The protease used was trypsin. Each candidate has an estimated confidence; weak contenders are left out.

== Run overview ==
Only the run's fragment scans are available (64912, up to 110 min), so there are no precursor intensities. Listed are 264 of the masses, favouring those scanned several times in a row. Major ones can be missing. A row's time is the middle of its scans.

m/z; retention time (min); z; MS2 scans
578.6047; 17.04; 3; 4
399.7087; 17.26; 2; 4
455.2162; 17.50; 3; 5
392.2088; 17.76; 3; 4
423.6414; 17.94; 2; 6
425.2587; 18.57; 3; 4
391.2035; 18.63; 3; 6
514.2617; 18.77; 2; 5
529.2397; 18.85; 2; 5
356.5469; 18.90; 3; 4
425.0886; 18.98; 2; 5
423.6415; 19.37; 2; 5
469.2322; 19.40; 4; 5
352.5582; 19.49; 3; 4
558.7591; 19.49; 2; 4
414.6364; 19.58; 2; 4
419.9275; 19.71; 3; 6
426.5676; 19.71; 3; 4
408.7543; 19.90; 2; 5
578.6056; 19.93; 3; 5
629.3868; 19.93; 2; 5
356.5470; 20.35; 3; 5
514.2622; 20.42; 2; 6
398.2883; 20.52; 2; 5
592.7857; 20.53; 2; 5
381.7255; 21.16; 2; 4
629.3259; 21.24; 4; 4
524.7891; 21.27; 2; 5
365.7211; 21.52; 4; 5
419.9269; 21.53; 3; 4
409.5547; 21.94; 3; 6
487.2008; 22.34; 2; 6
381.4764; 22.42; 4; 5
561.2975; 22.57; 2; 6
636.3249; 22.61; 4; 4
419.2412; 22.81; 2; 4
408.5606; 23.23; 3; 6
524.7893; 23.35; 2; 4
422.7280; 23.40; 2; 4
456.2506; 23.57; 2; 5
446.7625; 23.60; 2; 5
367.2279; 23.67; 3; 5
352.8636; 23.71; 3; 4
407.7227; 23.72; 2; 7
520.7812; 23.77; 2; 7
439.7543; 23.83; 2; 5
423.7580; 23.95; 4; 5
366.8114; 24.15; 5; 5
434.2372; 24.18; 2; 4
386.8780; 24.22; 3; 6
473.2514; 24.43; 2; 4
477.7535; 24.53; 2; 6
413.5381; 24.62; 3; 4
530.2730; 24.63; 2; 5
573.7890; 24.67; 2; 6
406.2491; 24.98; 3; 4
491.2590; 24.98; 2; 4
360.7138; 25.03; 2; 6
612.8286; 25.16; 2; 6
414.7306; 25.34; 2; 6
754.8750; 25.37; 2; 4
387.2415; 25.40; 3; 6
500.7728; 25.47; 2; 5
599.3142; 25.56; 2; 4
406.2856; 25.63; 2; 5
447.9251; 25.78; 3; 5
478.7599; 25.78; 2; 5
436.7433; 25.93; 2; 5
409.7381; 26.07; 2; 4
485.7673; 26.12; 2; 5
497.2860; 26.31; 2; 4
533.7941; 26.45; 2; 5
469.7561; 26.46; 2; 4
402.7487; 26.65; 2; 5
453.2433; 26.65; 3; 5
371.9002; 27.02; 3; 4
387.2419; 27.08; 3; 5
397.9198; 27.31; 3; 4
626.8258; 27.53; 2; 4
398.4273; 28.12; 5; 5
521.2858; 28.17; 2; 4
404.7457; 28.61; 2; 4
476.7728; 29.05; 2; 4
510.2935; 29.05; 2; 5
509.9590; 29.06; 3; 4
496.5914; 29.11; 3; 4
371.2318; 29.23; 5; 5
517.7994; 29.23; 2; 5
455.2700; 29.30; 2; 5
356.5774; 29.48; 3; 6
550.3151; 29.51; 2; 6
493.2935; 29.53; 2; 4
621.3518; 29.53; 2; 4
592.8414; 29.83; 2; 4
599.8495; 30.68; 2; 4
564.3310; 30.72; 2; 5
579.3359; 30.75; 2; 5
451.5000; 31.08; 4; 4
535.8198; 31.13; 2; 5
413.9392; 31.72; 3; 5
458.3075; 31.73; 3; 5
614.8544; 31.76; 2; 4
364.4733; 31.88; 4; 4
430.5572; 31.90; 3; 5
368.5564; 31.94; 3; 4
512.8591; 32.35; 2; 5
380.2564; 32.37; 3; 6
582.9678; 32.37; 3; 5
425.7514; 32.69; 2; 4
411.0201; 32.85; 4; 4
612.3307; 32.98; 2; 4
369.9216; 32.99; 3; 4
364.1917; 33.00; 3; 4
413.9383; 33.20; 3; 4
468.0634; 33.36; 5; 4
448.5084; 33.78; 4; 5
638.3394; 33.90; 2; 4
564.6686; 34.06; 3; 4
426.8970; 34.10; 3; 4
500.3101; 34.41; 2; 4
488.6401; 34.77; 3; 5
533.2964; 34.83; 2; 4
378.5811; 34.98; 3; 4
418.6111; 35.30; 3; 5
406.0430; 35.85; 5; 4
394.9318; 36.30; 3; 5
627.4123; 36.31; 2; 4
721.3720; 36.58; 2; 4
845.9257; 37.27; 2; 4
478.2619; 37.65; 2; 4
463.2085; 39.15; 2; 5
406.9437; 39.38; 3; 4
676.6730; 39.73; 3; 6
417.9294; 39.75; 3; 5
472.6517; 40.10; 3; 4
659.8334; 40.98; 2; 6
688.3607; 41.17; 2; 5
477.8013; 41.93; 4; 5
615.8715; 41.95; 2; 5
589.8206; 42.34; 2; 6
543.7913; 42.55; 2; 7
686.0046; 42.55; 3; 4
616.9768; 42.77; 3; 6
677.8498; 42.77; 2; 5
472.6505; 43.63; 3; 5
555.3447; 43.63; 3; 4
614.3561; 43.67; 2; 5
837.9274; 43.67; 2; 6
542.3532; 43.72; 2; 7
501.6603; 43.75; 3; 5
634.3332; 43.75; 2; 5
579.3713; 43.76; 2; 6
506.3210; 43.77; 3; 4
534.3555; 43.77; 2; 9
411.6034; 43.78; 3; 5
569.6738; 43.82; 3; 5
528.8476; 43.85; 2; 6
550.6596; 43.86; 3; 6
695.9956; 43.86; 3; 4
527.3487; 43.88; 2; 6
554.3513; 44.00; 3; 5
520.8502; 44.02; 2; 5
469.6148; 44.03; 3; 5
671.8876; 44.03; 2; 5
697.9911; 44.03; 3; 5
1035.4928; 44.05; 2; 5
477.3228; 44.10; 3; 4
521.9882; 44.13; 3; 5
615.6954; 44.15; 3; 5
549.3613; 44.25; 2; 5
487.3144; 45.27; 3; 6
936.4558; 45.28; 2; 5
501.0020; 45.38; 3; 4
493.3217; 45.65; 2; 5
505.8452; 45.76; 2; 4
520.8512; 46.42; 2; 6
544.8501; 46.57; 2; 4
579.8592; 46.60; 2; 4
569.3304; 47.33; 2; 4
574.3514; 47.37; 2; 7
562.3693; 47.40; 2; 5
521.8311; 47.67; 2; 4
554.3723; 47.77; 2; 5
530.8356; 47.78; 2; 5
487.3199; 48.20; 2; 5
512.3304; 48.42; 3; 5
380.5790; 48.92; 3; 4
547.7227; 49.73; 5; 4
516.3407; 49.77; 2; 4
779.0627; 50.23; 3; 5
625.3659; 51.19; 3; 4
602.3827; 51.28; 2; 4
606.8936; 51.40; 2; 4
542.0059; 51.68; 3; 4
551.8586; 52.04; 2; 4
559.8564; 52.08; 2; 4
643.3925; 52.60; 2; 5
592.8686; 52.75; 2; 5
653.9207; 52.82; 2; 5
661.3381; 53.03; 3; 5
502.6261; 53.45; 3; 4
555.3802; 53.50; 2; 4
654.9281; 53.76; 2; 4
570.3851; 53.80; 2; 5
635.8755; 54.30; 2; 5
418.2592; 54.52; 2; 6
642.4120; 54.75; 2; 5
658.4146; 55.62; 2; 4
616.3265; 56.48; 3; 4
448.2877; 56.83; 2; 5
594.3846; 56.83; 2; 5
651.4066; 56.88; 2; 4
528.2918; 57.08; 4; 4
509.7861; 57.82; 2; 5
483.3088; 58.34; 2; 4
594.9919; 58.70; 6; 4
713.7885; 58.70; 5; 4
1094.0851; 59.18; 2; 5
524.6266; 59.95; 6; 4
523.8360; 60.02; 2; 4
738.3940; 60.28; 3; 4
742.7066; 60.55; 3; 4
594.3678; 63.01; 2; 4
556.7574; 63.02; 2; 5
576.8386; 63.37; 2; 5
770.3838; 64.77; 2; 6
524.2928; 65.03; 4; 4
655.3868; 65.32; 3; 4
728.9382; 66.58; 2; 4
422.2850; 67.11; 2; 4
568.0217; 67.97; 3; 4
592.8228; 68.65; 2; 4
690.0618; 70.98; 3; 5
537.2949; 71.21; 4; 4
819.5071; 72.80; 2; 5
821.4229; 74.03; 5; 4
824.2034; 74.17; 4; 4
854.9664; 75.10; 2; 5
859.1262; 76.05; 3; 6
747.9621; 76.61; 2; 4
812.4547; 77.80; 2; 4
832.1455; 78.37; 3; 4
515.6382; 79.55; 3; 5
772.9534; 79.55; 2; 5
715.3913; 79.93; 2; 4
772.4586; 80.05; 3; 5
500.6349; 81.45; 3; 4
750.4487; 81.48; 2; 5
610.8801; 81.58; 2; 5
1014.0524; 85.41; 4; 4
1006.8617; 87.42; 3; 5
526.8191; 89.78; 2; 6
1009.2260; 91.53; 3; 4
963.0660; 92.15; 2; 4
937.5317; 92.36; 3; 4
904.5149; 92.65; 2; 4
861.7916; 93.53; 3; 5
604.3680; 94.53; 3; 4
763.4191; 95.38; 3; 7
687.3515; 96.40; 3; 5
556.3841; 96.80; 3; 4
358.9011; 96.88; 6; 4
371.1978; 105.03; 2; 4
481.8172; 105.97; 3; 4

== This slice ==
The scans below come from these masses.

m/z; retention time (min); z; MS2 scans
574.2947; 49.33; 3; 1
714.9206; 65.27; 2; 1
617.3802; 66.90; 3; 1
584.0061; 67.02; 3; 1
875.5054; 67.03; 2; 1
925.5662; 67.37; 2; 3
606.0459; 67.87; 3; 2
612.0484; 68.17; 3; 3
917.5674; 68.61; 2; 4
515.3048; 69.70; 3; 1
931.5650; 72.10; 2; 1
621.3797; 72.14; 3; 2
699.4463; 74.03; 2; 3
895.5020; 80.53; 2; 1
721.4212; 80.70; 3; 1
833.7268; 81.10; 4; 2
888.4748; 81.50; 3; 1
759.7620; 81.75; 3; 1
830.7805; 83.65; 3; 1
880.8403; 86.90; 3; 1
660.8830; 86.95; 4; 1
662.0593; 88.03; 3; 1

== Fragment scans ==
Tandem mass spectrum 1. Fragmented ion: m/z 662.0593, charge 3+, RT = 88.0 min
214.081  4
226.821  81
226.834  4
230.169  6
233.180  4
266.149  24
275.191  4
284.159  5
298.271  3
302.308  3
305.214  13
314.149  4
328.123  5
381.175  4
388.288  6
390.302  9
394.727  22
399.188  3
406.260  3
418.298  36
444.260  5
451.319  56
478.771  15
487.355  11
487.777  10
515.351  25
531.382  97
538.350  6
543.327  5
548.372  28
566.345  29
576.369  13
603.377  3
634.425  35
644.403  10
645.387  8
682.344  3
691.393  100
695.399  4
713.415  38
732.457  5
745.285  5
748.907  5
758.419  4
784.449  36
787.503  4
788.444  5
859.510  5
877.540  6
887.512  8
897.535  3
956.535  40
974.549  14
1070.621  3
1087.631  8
Candidate: [+304.2071]-TGIDPVSLIAFDK[+304.2071]
Chance of being right: 99%
Peak labels: int PVS-H2O at 266.15; int PVS at 284.16; cleaved tag at 305.21; int DPVS at 399.19; b(1) at 406.26; y(1) at 451.32; a(3) at 548.37; y(2) at 566.35; b(3) at 576.37; b(4) at 691.39; y(3)-H2O at 695.40; y(3) at 713.42; y(4) at 784.45; b(5) at 788.44; b(6) at 887.51; y(5) at 897.54; b(7)-H2O at 956.54; b(7) at 974.55; b(8) at 1087.63

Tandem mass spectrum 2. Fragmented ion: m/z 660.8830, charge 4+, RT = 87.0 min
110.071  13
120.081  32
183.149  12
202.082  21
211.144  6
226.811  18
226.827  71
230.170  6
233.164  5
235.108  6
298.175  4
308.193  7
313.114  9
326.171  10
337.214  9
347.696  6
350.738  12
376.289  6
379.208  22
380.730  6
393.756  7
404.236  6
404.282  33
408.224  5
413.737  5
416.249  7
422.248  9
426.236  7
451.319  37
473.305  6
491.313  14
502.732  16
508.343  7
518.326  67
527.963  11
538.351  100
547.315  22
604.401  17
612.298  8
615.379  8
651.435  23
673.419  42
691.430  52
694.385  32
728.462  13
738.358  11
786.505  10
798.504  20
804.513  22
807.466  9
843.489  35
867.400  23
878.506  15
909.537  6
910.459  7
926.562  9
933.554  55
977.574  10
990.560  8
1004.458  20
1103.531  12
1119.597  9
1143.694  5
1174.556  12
Candidate: [+304.2071]-VSLSIEPISQADGIQFISK[+304.2071]
Chance of being right: 99%
Peak labels: immonium F at 120.08; int PI-CO at 183.15; int PI at 211.14; int PIS at 298.18; a(1) at 376.29; b(1) at 404.28; int PISQ at 426.24; y(1) at 451.32; b(2)-H2O at 473.31; b(2) at 491.31; y(2) at 538.35; b(3) at 604.40; int PISQAD at 612.30; y(3) at 651.44; b(4)-H2O at 673.42; b(4) at 691.43; b(5)-H2O at 786.51; y(4) at 798.50; b(5) at 804.51; y(5)-NH3 at 909.54; y(5) at 926.56; b(6) at 933.55; b(8) at 1143.69

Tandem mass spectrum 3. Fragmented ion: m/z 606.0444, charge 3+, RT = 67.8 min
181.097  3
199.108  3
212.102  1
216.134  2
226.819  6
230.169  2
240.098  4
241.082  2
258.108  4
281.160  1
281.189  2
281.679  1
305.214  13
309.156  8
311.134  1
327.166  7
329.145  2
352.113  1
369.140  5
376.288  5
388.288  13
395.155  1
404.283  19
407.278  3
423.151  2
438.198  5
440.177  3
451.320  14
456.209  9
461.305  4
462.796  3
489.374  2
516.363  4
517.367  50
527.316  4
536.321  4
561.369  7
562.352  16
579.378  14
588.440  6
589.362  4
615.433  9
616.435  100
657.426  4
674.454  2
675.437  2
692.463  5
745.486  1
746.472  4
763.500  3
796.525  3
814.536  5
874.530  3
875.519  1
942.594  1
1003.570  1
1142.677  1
Candidate: unassigned

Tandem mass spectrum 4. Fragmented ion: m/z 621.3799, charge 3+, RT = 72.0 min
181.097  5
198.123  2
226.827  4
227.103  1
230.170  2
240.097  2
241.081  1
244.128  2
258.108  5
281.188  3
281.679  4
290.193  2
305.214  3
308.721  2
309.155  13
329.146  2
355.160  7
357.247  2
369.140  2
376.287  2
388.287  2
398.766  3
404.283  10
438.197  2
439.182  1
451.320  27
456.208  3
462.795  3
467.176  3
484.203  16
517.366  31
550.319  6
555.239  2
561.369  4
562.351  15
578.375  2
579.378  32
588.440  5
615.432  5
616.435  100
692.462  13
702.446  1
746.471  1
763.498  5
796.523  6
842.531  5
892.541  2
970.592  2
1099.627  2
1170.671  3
Candidate: [+304.2071]-VLVPT[+27.9949]QEAIQK[+304.2071]
Chance of being right: 90%
Peak labels: int PT[+27.9949] at 227.10; int T[+27.9949]Q-H2O at 240.10; int T[+27.9949]Q at 258.11; y(2)-NH3++ at 281.68; y(2)++ at 290.19; cleaved tag at 305.21; int QEA at 329.15; int PT[+27.9949]Q at 355.16; a(1) at 376.29; b(1) at 404.28; y(1) at 451.32; int PT[+27.9949]QE at 484.20; b(2) at 517.37; int PT[+27.9949]QEA at 555.24; y(2)-H2O at 561.37; y(2)-NH3 at 562.35; y(2) at 579.38; a(3) at 588.44; b(3) at 616.44; y(3) at 692.46; y(4)-NH3 at 746.47; y(4) at 763.50; b(5) at 842.53; y(5) at 892.54; b(6) at 970.59; b(7) at 1099.63; b(8) at 1170.67

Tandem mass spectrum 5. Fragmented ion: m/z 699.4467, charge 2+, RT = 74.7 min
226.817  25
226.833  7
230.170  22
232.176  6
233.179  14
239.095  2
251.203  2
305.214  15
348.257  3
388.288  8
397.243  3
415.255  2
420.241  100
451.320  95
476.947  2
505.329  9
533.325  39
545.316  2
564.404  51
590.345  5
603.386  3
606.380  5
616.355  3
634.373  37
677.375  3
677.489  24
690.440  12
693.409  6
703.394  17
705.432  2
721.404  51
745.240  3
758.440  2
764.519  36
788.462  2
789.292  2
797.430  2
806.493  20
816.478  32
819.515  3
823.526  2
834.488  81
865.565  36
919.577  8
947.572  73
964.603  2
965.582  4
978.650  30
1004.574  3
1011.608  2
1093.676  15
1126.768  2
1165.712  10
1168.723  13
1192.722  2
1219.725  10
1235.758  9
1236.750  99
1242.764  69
Candidate: [+304.2071]-DITSLIK[+304.2071]
Chance of being right: 95%
Peak labels: cleaved tag at 305.21; int ITSL at 415.26; b(1) at 420.24; y(1) at 451.32; a(2) at 505.33; b(2) at 533.33; y(2) at 564.40; a(3) at 606.38; b(3) at 634.37; y(3) at 677.49; p-H2O++ at 690.44; a(4) at 693.41; b(4)-H2O at 703.39; b(4) at 721.40; y(4) at 764.52; a(5) at 806.49; b(5)-H2O at 816.48; b(5) at 834.49; y(5) at 865.57; a(6) at 919.58; b(6) at 947.57; y(6) at 978.65

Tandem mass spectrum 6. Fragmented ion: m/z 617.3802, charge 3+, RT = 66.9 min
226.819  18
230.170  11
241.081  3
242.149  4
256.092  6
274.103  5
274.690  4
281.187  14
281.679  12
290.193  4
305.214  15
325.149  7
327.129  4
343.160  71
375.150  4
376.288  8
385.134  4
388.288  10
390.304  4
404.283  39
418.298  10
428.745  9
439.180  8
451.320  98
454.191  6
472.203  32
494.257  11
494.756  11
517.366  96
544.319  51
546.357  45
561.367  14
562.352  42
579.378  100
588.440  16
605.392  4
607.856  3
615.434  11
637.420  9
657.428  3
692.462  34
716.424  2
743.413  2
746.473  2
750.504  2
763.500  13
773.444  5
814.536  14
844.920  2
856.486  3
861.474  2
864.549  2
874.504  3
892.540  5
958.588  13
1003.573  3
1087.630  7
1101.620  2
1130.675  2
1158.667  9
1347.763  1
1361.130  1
Relative to scan 4, the neutral mass is about 12.00 Da lighter. Recurring here: scan 4's b(1), b(2), y(1), y(2), y(2)++, y(3), y(4) and y(5). Shifted by that mass: that scan's b(6) to 958.59, b(7) to 1087.63, b(8) to 1158.67.
Candidate: [+304.2071]-VLVP[+15.9949]TQEAIQK[+304.2071]
Chance of being right: 65%
Peak labels: int IQ at 242.15; y(2)-NH3++ at 281.68; y(2)++ at 290.19; cleaved tag at 305.21; int P[+15.9949]TQ-H2O at 325.15; int P[+15.9949]TQ at 343.16; a(1) at 376.29; b(1) at 404.28; y(1) at 451.32; int P[+15.9949]TQE at 472.20; b(2) at 517.37; y(2)-H2O at 561.37; y(2)-NH3 at 562.35; y(2) at 579.38; a(3) at 588.44; y(3) at 692.46; y(4)-NH3 at 746.47; y(4) at 763.50; y(5) at 892.54; b(6) at 958.59; y(6)-NH3 at 1003.57; b(7) at 1087.63; a(8) at 1130.68; b(8) at 1158.67

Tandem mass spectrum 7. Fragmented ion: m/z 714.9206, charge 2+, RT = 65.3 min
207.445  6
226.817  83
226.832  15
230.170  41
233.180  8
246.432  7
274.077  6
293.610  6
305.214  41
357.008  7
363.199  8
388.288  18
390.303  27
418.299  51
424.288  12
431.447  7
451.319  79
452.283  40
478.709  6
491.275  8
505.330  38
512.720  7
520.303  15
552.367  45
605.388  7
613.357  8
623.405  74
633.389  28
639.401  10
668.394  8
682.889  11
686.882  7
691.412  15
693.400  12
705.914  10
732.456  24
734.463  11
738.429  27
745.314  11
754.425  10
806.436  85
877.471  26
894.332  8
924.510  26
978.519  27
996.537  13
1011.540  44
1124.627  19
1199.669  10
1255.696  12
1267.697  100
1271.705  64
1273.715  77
Candidate: [+304.2071]-LSWDATK[+304.2071]
Chance of being right: 99%
Peak labels: cleaved tag at 305.21; a(1) at 390.30; b(1) at 418.30; y(1) at 451.32; b(2) at 505.33; y(2) at 552.37; y(3)-H2O at 605.39; y(3) at 623.41; b(3) at 691.41; p-H2O++ at 705.91; y(4) at 738.43; b(4) at 806.44; b(5) at 877.47; y(5) at 924.51; b(6) at 978.52; y(6) at 1011.54

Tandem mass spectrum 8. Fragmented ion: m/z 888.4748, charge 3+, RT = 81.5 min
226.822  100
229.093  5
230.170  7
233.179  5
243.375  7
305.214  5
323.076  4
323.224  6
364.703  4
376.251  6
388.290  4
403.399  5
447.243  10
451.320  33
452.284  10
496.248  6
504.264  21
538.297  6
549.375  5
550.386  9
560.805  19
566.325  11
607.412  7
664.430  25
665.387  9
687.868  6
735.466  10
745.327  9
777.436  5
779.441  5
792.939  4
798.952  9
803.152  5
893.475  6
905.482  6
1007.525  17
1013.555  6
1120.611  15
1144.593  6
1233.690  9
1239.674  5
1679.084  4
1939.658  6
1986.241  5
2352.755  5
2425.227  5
Candidate: [+304.2071]-FNVNNNIISAQMDYAGGVK[+304.2071]
Chance of being right: 99%
Peak labels: cleaved tag at 305.21; y(1) at 451.32; b(1) at 452.28; y(2) at 550.39; b(2) at 566.33; y(3) at 607.41; y(4) at 664.43; b(3) at 665.39; y(5) at 735.47; b(4) at 779.44; b(5) at 893.48; b(6) at 1007.53; y(7) at 1013.56; b(7) at 1120.61; y(8) at 1144.59; b(8) at 1233.69

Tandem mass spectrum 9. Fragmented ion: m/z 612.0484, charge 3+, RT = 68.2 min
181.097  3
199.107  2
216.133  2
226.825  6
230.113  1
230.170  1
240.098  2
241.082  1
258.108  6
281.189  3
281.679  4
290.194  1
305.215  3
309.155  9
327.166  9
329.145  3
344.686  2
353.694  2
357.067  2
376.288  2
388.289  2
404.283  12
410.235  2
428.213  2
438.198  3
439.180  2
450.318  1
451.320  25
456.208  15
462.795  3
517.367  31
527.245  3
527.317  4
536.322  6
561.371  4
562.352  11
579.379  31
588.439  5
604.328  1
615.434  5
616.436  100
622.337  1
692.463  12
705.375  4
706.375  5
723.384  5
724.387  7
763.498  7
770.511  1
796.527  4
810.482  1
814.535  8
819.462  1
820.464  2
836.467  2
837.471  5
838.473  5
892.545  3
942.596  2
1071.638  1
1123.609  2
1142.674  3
Compared with scan 4, this peptide measures about 27.99 Da lighter. The peaks in common include that scan's b(2), b(3), y(1), y(2), y(2)++, y(3), y(4) and y(5). Moved by the same mass: that scan's b(5) to 814.54, b(6) to 942.60, b(7) to 1071.64, b(8) to 1142.67.
Candidate: [+304.2071]-VLVPTQEAIQK[+304.2071]
Chance of being right: 99%
Peak labels: int PT-H2O at 181.10; int PT at 199.11; int TQ at 230.11; int QE-H2O at 240.10; int QE at 258.11; y(2)-NH3++ at 281.68; y(2)++ at 290.19; cleaved tag at 305.22; int PTQ-H2O at 309.16; int PTQ at 327.17; int QEA at 329.15; a(1) at 376.29; b(1) at 404.28; y(1) at 451.32; int PTQE at 456.21; b(2) at 517.37; int PTQEA at 527.25; y(2)-H2O at 561.37; y(2)-NH3 at 562.35; y(2) at 579.38; a(3) at 588.44; b(3) at 616.44; y(3) at 692.46; y(4) at 763.50; b(5)-H2O at 796.53; b(5) at 814.54; y(5) at 892.55; b(6) at 942.60; b(7) at 1071.64; b(8) at 1142.67

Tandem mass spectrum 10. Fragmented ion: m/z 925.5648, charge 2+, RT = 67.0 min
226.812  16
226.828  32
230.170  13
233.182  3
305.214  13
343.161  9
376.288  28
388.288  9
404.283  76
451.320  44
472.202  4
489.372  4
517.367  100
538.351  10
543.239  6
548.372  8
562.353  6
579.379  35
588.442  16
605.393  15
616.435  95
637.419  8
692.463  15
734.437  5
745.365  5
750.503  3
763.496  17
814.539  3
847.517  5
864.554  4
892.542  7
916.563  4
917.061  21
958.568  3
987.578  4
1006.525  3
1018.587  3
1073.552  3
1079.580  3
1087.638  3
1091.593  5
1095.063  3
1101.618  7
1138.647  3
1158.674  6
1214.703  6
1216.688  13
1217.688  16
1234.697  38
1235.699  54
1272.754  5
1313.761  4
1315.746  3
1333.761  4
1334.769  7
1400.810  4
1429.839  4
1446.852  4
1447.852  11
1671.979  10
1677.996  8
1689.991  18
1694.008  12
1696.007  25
Candidate: [+304.2071]-VLVP[+15.9949]TQEAIQK[+304.2071]
Chance of being right: 35%
Peak labels: cleaved tag at 305.21; int P[+15.9949]TQ at 343.16; a(1) at 376.29; b(1) at 404.28; y(1) at 451.32; int P[+15.9949]TQE at 472.20; a(2) at 489.37; b(2) at 517.37; int P[+15.9949]TQEA at 543.24; y(2)-NH3 at 562.35; y(2) at 579.38; a(3) at 588.44; b(3) at 616.44; y(3) at 692.46; y(4) at 763.50; y(5) at 892.54; p-H2O++ at 916.56; p-NH3++ at 917.06; b(7) at 1087.64; b(8) at 1158.67; y(8)-H2O at 1216.69; y(8)-H2O 13C at 1217.69; y(8) at 1234.70; y(8) 13C at 1235.70; y(9)-H2O at 1315.75; y(9) at 1333.76; y(10) at 1446.85

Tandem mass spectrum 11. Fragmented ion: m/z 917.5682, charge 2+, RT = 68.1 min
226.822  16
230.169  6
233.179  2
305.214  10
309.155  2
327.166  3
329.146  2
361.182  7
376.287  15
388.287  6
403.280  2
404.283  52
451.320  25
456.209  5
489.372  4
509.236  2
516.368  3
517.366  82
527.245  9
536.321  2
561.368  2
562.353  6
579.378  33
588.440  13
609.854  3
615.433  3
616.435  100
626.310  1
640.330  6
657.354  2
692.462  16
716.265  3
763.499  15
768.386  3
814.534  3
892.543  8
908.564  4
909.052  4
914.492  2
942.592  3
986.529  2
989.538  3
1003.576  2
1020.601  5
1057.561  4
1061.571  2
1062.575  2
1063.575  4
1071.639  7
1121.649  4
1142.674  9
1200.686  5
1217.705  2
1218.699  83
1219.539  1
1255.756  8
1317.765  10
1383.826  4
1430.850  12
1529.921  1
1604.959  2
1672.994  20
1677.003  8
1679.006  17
The same neutral mass as scan 9, in a different charge state and at about the same time. The peaks in common include scan 9's b(6), b(7), b(8), y(1), y(2), y(3), y(4) and y(5).
Candidate: [+304.2071]-VLVPTQEAIQK[+304.2071]
Chance of being right: 99%
Peak labels: cleaved tag at 305.21; int PTQ-H2O at 309.16; int PTQ at 327.17; int QEA at 329.15; a(1) at 376.29; b(1) at 404.28; y(1) at 451.32; int PTQE at 456.21; a(2) at 489.37; b(2) at 517.37; int PTQEA at 527.25; y(2)-H2O at 561.37; y(2)-NH3 at 562.35; y(2) at 579.38; a(3) at 588.44; y(8)++ at 609.85; b(3) at 616.44; int PTQEAI at 640.33; y(3) at 692.46; y(4) at 763.50; b(5) at 814.53; y(5) at 892.54; p-H2O++ at 908.56; p-NH3++ at 909.05; b(6) at 942.59; y(6)-NH3 at 1003.58; y(6) at 1020.60; b(7) at 1071.64; y(7) at 1121.65; b(8) at 1142.67; y(8)-H2O at 1200.69; y(8) at 1218.70; b(9) at 1255.76; y(9) at 1317.77; b(10) at 1383.83; y(10) at 1430.85

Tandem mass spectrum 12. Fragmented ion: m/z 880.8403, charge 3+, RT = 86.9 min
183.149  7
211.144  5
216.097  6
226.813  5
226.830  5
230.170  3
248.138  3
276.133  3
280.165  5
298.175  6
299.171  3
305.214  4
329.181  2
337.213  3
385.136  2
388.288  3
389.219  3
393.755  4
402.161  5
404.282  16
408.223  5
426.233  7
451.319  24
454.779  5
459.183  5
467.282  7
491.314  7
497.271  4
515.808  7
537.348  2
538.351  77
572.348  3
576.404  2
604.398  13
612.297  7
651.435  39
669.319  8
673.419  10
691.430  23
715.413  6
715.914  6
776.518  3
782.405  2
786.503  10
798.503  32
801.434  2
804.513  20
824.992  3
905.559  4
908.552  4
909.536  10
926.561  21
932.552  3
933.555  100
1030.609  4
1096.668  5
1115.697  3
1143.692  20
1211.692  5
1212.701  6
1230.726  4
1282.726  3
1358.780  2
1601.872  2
The same neutral mass as scan 2, in a different charge state and at about the same time. The peaks in common include that scan's b(5), b(6), b(8), y(1), y(2), y(3), y(4) and y(5).
Candidate: [+304.2071]-VSLSIEPISQADGIQFISK[+304.2071]
Chance of being right: 99%
Peak labels: int PI-CO at 183.15; int PI at 211.14; int SQ at 216.10; int QF-CO at 248.14; int QF at 276.13; int PIS-H2O at 280.17; int PIS at 298.18; int GIQ at 299.17; cleaved tag at 305.21; int ISQ at 329.18; int IQF at 389.22; int SQAD at 402.16; b(1) at 404.28; int PISQ at 426.23; y(1) at 451.32; y(5)-H2O++ at 454.78; b(2) at 491.31; int PISQA at 497.27; y(2) at 538.35; a(3) at 576.40; b(3) at 604.40; int PISQAD at 612.30; y(3) at 651.44; b(4)-H2O at 673.42; b(4) at 691.43; a(5) at 776.52; b(5)-H2O at 786.50; y(4) at 798.50; b(5) at 804.51; a(6) at 905.56; y(5)-H2O at 908.55; y(5)-NH3 at 909.54; y(5) at 926.56; b(6) at 933.56; b(7) at 1030.61; y(7) at 1096.67; a(8) at 1115.70; b(8) at 1143.69; y(8) at 1211.69; y(8) 13C at 1212.70; b(9) at 1230.73; y(9) at 1282.73; b(10) at 1358.78; b(13) at 1601.87

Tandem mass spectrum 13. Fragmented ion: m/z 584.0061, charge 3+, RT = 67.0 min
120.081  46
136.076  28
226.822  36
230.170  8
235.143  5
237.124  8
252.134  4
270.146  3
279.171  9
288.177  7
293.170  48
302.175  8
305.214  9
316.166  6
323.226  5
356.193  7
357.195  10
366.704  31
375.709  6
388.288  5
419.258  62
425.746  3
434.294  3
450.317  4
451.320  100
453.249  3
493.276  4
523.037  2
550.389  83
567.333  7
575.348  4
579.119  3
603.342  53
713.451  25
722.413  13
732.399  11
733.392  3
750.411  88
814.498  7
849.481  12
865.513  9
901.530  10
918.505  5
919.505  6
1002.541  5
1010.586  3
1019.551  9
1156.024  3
Candidate: [+304.2071]-NPSFVSTYVK[+304.2071]
Chance of being right: 99%
Peak labels: immonium F at 120.08; immonium Y at 136.08; cleaved tag at 305.21; b(1) at 419.26; y(1)-NH3 at 434.29; y(1) at 451.32; y(2) at 550.39; a(3) at 575.35; b(3) at 603.34; y(3) at 713.45; a(4) at 722.41; b(4)-H2O at 732.40; b(4) at 750.41; y(4) at 814.50; b(5) at 849.48; y(5) at 901.53; b(6)-H2O at 918.51; b(7)-H2O at 1019.55

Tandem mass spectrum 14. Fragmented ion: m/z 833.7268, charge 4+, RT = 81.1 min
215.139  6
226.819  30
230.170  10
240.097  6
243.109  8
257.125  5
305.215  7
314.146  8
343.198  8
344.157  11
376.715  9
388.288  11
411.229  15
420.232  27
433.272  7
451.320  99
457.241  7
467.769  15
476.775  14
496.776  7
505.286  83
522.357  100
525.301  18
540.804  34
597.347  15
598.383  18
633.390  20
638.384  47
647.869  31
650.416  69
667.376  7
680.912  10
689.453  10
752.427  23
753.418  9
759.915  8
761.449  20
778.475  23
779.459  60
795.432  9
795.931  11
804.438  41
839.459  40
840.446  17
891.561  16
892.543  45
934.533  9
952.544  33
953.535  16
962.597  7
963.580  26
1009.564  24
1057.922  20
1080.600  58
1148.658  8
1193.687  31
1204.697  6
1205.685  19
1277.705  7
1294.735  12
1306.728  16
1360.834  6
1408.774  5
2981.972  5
Candidate: [+304.2071]-QGMVDESLLFDK[+304.2071]PATSLIGNRK[+304.2071]
Chance of being right: 85%
Peak labels: cleaved tag at 305.22; b(1) at 433.27; y(1) at 451.32; y(11)+++ at 598.38; y(10)++ at 680.91; y(4)-NH3 at 761.45; y(4) at 778.48; y(5) at 891.56; b(18)++ at 1277.71; y(18)++ at 1306.73; y(10) at 1360.83

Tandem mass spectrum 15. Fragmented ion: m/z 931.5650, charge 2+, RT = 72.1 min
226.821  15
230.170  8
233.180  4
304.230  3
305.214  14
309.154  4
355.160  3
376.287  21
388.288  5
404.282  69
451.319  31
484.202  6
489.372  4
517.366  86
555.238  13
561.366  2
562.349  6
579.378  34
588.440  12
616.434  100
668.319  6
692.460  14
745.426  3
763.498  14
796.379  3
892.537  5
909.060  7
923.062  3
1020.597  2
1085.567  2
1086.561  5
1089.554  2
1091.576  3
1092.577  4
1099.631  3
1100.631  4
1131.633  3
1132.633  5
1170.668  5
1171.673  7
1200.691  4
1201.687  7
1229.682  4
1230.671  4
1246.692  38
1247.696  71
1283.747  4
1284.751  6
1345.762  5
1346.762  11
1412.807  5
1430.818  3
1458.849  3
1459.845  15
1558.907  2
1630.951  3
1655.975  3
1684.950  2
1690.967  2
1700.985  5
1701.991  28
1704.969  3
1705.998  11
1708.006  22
Same neutral mass as scan 4, at another charge and at about the same time. The peaks in common include that scan's b(3), b(7), b(8), y(1), y(2), y(3), y(4) and y(5).
Candidate: [+304.2071]-VLVPT[+27.9949]QEAIQK[+304.2071]
Chance of being right: 90%
Peak labels: cleaved tag at 305.21; int PT[+27.9949]Q at 355.16; a(1) at 376.29; b(1) at 404.28; y(1) at 451.32; int PT[+27.9949]QE at 484.20; a(2) at 489.37; b(2) at 517.37; int PT[+27.9949]QEA at 555.24; y(2)-H2O at 561.37; y(2)-NH3 at 562.35; y(2) at 579.38; a(3) at 588.44; b(3) at 616.43; int PT[+27.9949]QEAI at 668.32; y(3) at 692.46; y(4) at 763.50; y(5) at 892.54; y(6) at 1020.60; b(7) at 1099.63; y(7)-H2O at 1131.63; b(8) at 1170.67; y(8) at 1246.69; b(9) at 1283.75; b(9) 13C at 1284.75; y(9) at 1345.76; y(10) at 1458.85

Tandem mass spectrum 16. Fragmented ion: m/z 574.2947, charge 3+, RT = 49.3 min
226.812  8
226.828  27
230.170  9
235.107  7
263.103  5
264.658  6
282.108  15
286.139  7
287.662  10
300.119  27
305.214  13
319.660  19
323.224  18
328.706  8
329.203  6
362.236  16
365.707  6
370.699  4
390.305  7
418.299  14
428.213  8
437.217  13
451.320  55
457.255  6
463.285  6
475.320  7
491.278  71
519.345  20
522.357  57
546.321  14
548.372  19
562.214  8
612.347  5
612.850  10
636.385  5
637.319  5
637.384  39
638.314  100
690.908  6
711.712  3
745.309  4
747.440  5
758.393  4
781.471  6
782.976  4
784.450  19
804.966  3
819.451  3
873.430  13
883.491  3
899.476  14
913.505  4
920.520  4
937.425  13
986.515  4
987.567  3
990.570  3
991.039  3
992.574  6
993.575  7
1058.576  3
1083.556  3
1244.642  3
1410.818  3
Candidate: [+304.2071]-GEM[+15.9949]PSDFDAK[+304.2071]
Chance of being right: 99%
Peak labels: int DF-CO at 235.11; int DF at 263.10; int PSD-H2O at 282.11; int PSD at 300.12; cleaved tag at 305.21; b(1) at 362.24; y(1) at 451.32; a(2) at 463.29; b(2) at 491.28; y(2) at 522.36; int PSDFD at 562.21; y(3) at 637.38; b(3) at 638.31; y(4) at 784.45; b(6)-CH4SO at 873.43; y(5) at 899.48; b(6) at 937.43; y(6) at 986.52; y(7) at 1083.56

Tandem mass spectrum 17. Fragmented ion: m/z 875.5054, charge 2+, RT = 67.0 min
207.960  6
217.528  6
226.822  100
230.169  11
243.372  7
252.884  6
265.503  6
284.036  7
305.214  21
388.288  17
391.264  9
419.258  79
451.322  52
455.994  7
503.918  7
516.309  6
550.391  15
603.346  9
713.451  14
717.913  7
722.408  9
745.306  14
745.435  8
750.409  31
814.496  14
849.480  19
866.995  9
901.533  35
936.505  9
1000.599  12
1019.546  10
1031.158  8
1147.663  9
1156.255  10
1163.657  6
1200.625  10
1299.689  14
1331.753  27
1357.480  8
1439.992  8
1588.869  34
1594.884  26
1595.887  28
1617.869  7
Same neutral mass as scan 13, at another charge and at about the same time. The peaks in common include scan 13's b(3), b(4), b(5), y(1), y(2), y(3), y(4) and y(5).
Candidate: [+304.2071]-NPSFVSTYVK[+304.2071]
Chance of being right: 99%
Peak labels: cleaved tag at 305.21; a(1) at 391.26; b(1) at 419.26; y(1) at 451.32; b(2) at 516.31; y(2) at 550.39; b(3) at 603.35; y(3) at 713.45; b(4) at 750.41; y(4) at 814.50; b(5) at 849.48; p-NH3++ at 867.00; y(5) at 901.53; b(6) at 936.51; y(6) at 1000.60; b(7)-H2O at 1019.55; y(7) at 1147.66; b(8) at 1200.63; b(9) at 1299.69; y(9) at 1331.75

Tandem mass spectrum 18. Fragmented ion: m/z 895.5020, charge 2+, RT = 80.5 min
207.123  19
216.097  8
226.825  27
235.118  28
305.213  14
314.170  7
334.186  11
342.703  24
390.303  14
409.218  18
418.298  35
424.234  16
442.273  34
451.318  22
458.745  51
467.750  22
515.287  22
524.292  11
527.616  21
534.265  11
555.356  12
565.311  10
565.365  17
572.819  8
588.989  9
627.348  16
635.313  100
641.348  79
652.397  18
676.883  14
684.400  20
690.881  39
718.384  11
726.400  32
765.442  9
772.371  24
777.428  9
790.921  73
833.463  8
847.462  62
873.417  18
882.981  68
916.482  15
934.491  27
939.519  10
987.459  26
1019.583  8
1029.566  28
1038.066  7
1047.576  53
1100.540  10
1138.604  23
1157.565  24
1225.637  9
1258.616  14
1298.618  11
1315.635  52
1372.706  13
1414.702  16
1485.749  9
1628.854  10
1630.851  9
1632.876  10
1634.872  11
Candidate: [+304.2071]-IFSPFEQADK[+304.2071]
Chance of being right: 90%
Peak labels: cleaved tag at 305.21; a(1) at 390.30; b(1) at 418.30; y(1) at 451.32; b(2) at 565.37; b(3) at 652.40; y(4) at 765.44; y(7) at 1138.60; y(8) at 1225.64; y(9) at 1372.71
Looks chimeric with: [+304.2071]-HIEYSLPHVAELALGGTAVGTGLNTHPEYAR/4 at m/z 895.22, with y(3) at 409.22; b(2) at 555.36; y(5) at 635.31; b(3) at 684.40; y(6) at 772.37; b(4) at 847.46; y(7) at 873.42; b(5) at 934.49; y(8) at 987.46; b(6) at 1047.58; y(9) at 1100.54; y(10) at 1157.57; y(11) at 1258.62; y(12) at 1315.64; y(13) at 1414.70; y(14) at 1485.75

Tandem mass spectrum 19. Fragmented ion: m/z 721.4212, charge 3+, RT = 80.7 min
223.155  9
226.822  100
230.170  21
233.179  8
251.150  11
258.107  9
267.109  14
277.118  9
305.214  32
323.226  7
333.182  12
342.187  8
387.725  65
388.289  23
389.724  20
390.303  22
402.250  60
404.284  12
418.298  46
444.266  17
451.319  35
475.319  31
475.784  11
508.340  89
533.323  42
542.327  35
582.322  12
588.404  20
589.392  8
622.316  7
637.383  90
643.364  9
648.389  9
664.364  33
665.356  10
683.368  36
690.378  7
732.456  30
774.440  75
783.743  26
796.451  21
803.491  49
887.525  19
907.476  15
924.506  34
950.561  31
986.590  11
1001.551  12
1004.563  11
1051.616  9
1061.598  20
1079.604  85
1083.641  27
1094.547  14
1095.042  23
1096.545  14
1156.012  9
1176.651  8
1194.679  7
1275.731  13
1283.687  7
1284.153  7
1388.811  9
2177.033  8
Candidate: no reliable match

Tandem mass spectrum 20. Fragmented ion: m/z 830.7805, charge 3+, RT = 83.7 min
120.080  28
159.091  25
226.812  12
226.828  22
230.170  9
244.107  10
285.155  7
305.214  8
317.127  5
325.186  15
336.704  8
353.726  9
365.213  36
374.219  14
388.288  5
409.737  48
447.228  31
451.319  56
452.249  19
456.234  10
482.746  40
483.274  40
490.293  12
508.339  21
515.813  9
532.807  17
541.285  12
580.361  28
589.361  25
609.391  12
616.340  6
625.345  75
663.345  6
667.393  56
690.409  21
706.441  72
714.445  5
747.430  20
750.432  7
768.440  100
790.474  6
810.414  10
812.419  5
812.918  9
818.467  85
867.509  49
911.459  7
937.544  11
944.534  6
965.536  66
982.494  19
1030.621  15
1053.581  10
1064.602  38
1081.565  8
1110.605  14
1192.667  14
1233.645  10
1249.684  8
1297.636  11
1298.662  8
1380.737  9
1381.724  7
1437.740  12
Candidate: [+304.2071]-GQVTGAFVQGMGWVTSEK[+304.2071]
Chance of being right: 99%
Peak labels: immonium F at 120.08; immonium W at 159.09; int GW at 244.11; int VQG at 285.16; cleaved tag at 305.21; int QGM at 317.13; y(1) at 451.32; b(2) at 490.29; y(2) at 580.36; b(3) at 589.36; y(3) at 667.39; b(4) at 690.41; b(5) at 747.43; y(4)-H2O at 750.43; y(4) at 768.44; a(6) at 790.47; b(6) at 818.47; y(5) at 867.51; a(7) at 937.54; b(7) at 965.54; y(6) at 1053.58; b(8) at 1064.60; y(7) at 1110.61; b(9) at 1192.67; b(10) at 1249.68; y(9) at 1298.66; b(12) at 1437.74

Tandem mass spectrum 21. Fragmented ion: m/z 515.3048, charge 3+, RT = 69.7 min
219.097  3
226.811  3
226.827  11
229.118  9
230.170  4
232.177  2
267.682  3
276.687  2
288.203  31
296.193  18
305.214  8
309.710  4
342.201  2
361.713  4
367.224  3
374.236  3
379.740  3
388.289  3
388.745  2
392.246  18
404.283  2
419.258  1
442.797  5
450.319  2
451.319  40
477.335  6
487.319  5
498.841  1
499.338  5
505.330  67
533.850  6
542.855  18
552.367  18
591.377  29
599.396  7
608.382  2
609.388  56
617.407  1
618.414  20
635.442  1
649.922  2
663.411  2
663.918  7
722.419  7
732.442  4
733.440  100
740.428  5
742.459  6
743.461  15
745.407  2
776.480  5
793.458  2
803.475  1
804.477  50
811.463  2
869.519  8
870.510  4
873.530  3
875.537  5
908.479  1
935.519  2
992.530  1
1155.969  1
Candidate: [+304.2071]-SLIDAMGTK[+304.2071]
Chance of being right: 99%
Peak labels: int ID at 229.12; y(2)-H2O++ at 267.68; y(2)++ at 276.69; y(3)-H2O++ at 296.19; cleaved tag at 305.21; int LID at 342.20; y(4)-H2O++ at 361.71; b(1) at 392.25; y(1) at 451.32; a(2) at 477.34; b(2)-H2O at 487.32; b(2) at 505.33; y(2) at 552.37; y(3)-H2O at 591.38; y(3) at 609.39; b(3) at 618.41; y(4)-H2O at 722.42; b(4) at 733.44; y(4) at 740.43; a(5) at 776.48; y(5)-H2O at 793.46; b(5) at 804.48; y(5) at 811.46; y(6)-H2O at 908.48; b(6) at 935.52; b(7) at 992.53

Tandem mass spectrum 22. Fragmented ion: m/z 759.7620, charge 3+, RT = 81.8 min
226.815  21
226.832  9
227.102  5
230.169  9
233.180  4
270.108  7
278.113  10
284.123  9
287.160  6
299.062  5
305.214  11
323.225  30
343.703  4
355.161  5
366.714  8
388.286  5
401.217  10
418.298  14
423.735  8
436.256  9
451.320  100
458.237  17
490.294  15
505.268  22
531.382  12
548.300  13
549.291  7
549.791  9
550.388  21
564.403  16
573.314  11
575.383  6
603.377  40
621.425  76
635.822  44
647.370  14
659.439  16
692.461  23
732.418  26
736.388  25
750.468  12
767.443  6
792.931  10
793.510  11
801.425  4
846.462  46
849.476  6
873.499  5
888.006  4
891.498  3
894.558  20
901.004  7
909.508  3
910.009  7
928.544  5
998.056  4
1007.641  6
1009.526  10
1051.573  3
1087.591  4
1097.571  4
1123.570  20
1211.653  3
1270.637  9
Candidate: [+304.2071]-GAGIENYNFITTAGLK[+304.2071]
Chance of being right: 99%
Peak labels: int NY at 278.11; cleaved tag at 305.21; y(1) at 451.32; b(3) at 490.29; y(2) at 564.40; a(4) at 575.38; b(4) at 603.38; y(3) at 621.43; y(4) at 692.46; b(5) at 732.42; y(5) at 793.51; b(6) at 846.46; y(6) at 894.56; y(7) at 1007.64; b(7) at 1009.53; b(8) at 1123.57; b(9) at 1270.64

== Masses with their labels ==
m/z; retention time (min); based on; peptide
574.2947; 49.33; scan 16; [+304.2071]-GEM[+15.9949]PSDFDAK[+304.2071]
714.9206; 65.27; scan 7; [+304.2071]-LSWDATK[+304.2071]
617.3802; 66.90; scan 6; [+304.2071]-VLVP[+15.9949]TQEAIQK[+304.2071] (uncertain)
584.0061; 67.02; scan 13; [+304.2071]-NPSFVSTYVK[+304.2071]
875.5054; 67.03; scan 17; [+304.2071]-NPSFVSTYVK[+304.2071]
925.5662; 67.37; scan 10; [+304.2071]-VLVP[+15.9949]TQEAIQK[+304.2071] (only a guess)
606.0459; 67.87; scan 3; no label
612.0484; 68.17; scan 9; [+304.2071]-VLVPTQEAIQK[+304.2071]
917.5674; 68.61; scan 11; [+304.2071]-VLVPTQEAIQK[+304.2071]
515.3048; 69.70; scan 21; [+304.2071]-SLIDAMGTK[+304.2071]
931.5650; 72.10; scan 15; [+304.2071]-VLVPT[+27.9949]QEAIQK[+304.2071]
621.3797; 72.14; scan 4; [+304.2071]-VLVPT[+27.9949]QEAIQK[+304.2071]
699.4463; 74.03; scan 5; [+304.2071]-DITSLIK[+304.2071]
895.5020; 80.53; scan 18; [+304.2071]-IFSPFEQADK[+304.2071]
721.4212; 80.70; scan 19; no label
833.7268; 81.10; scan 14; [+304.2071]-QGMVDESLLFDK[+304.2071]PATSLIGNRK[+304.2071]
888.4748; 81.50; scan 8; [+304.2071]-FNVNNNIISAQMDYAGGVK[+304.2071]
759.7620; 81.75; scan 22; [+304.2071]-GAGIENYNFITTAGLK[+304.2071]
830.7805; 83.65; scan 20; [+304.2071]-GQVTGAFVQGMGWVTSEK[+304.2071]
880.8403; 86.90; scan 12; [+304.2071]-VSLSIEPISQADGIQFISK[+304.2071]
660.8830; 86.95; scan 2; [+304.2071]-VSLSIEPISQADGIQFISK[+304.2071]
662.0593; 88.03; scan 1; [+304.2071]-TGIDPVSLIAFDK[+304.2071]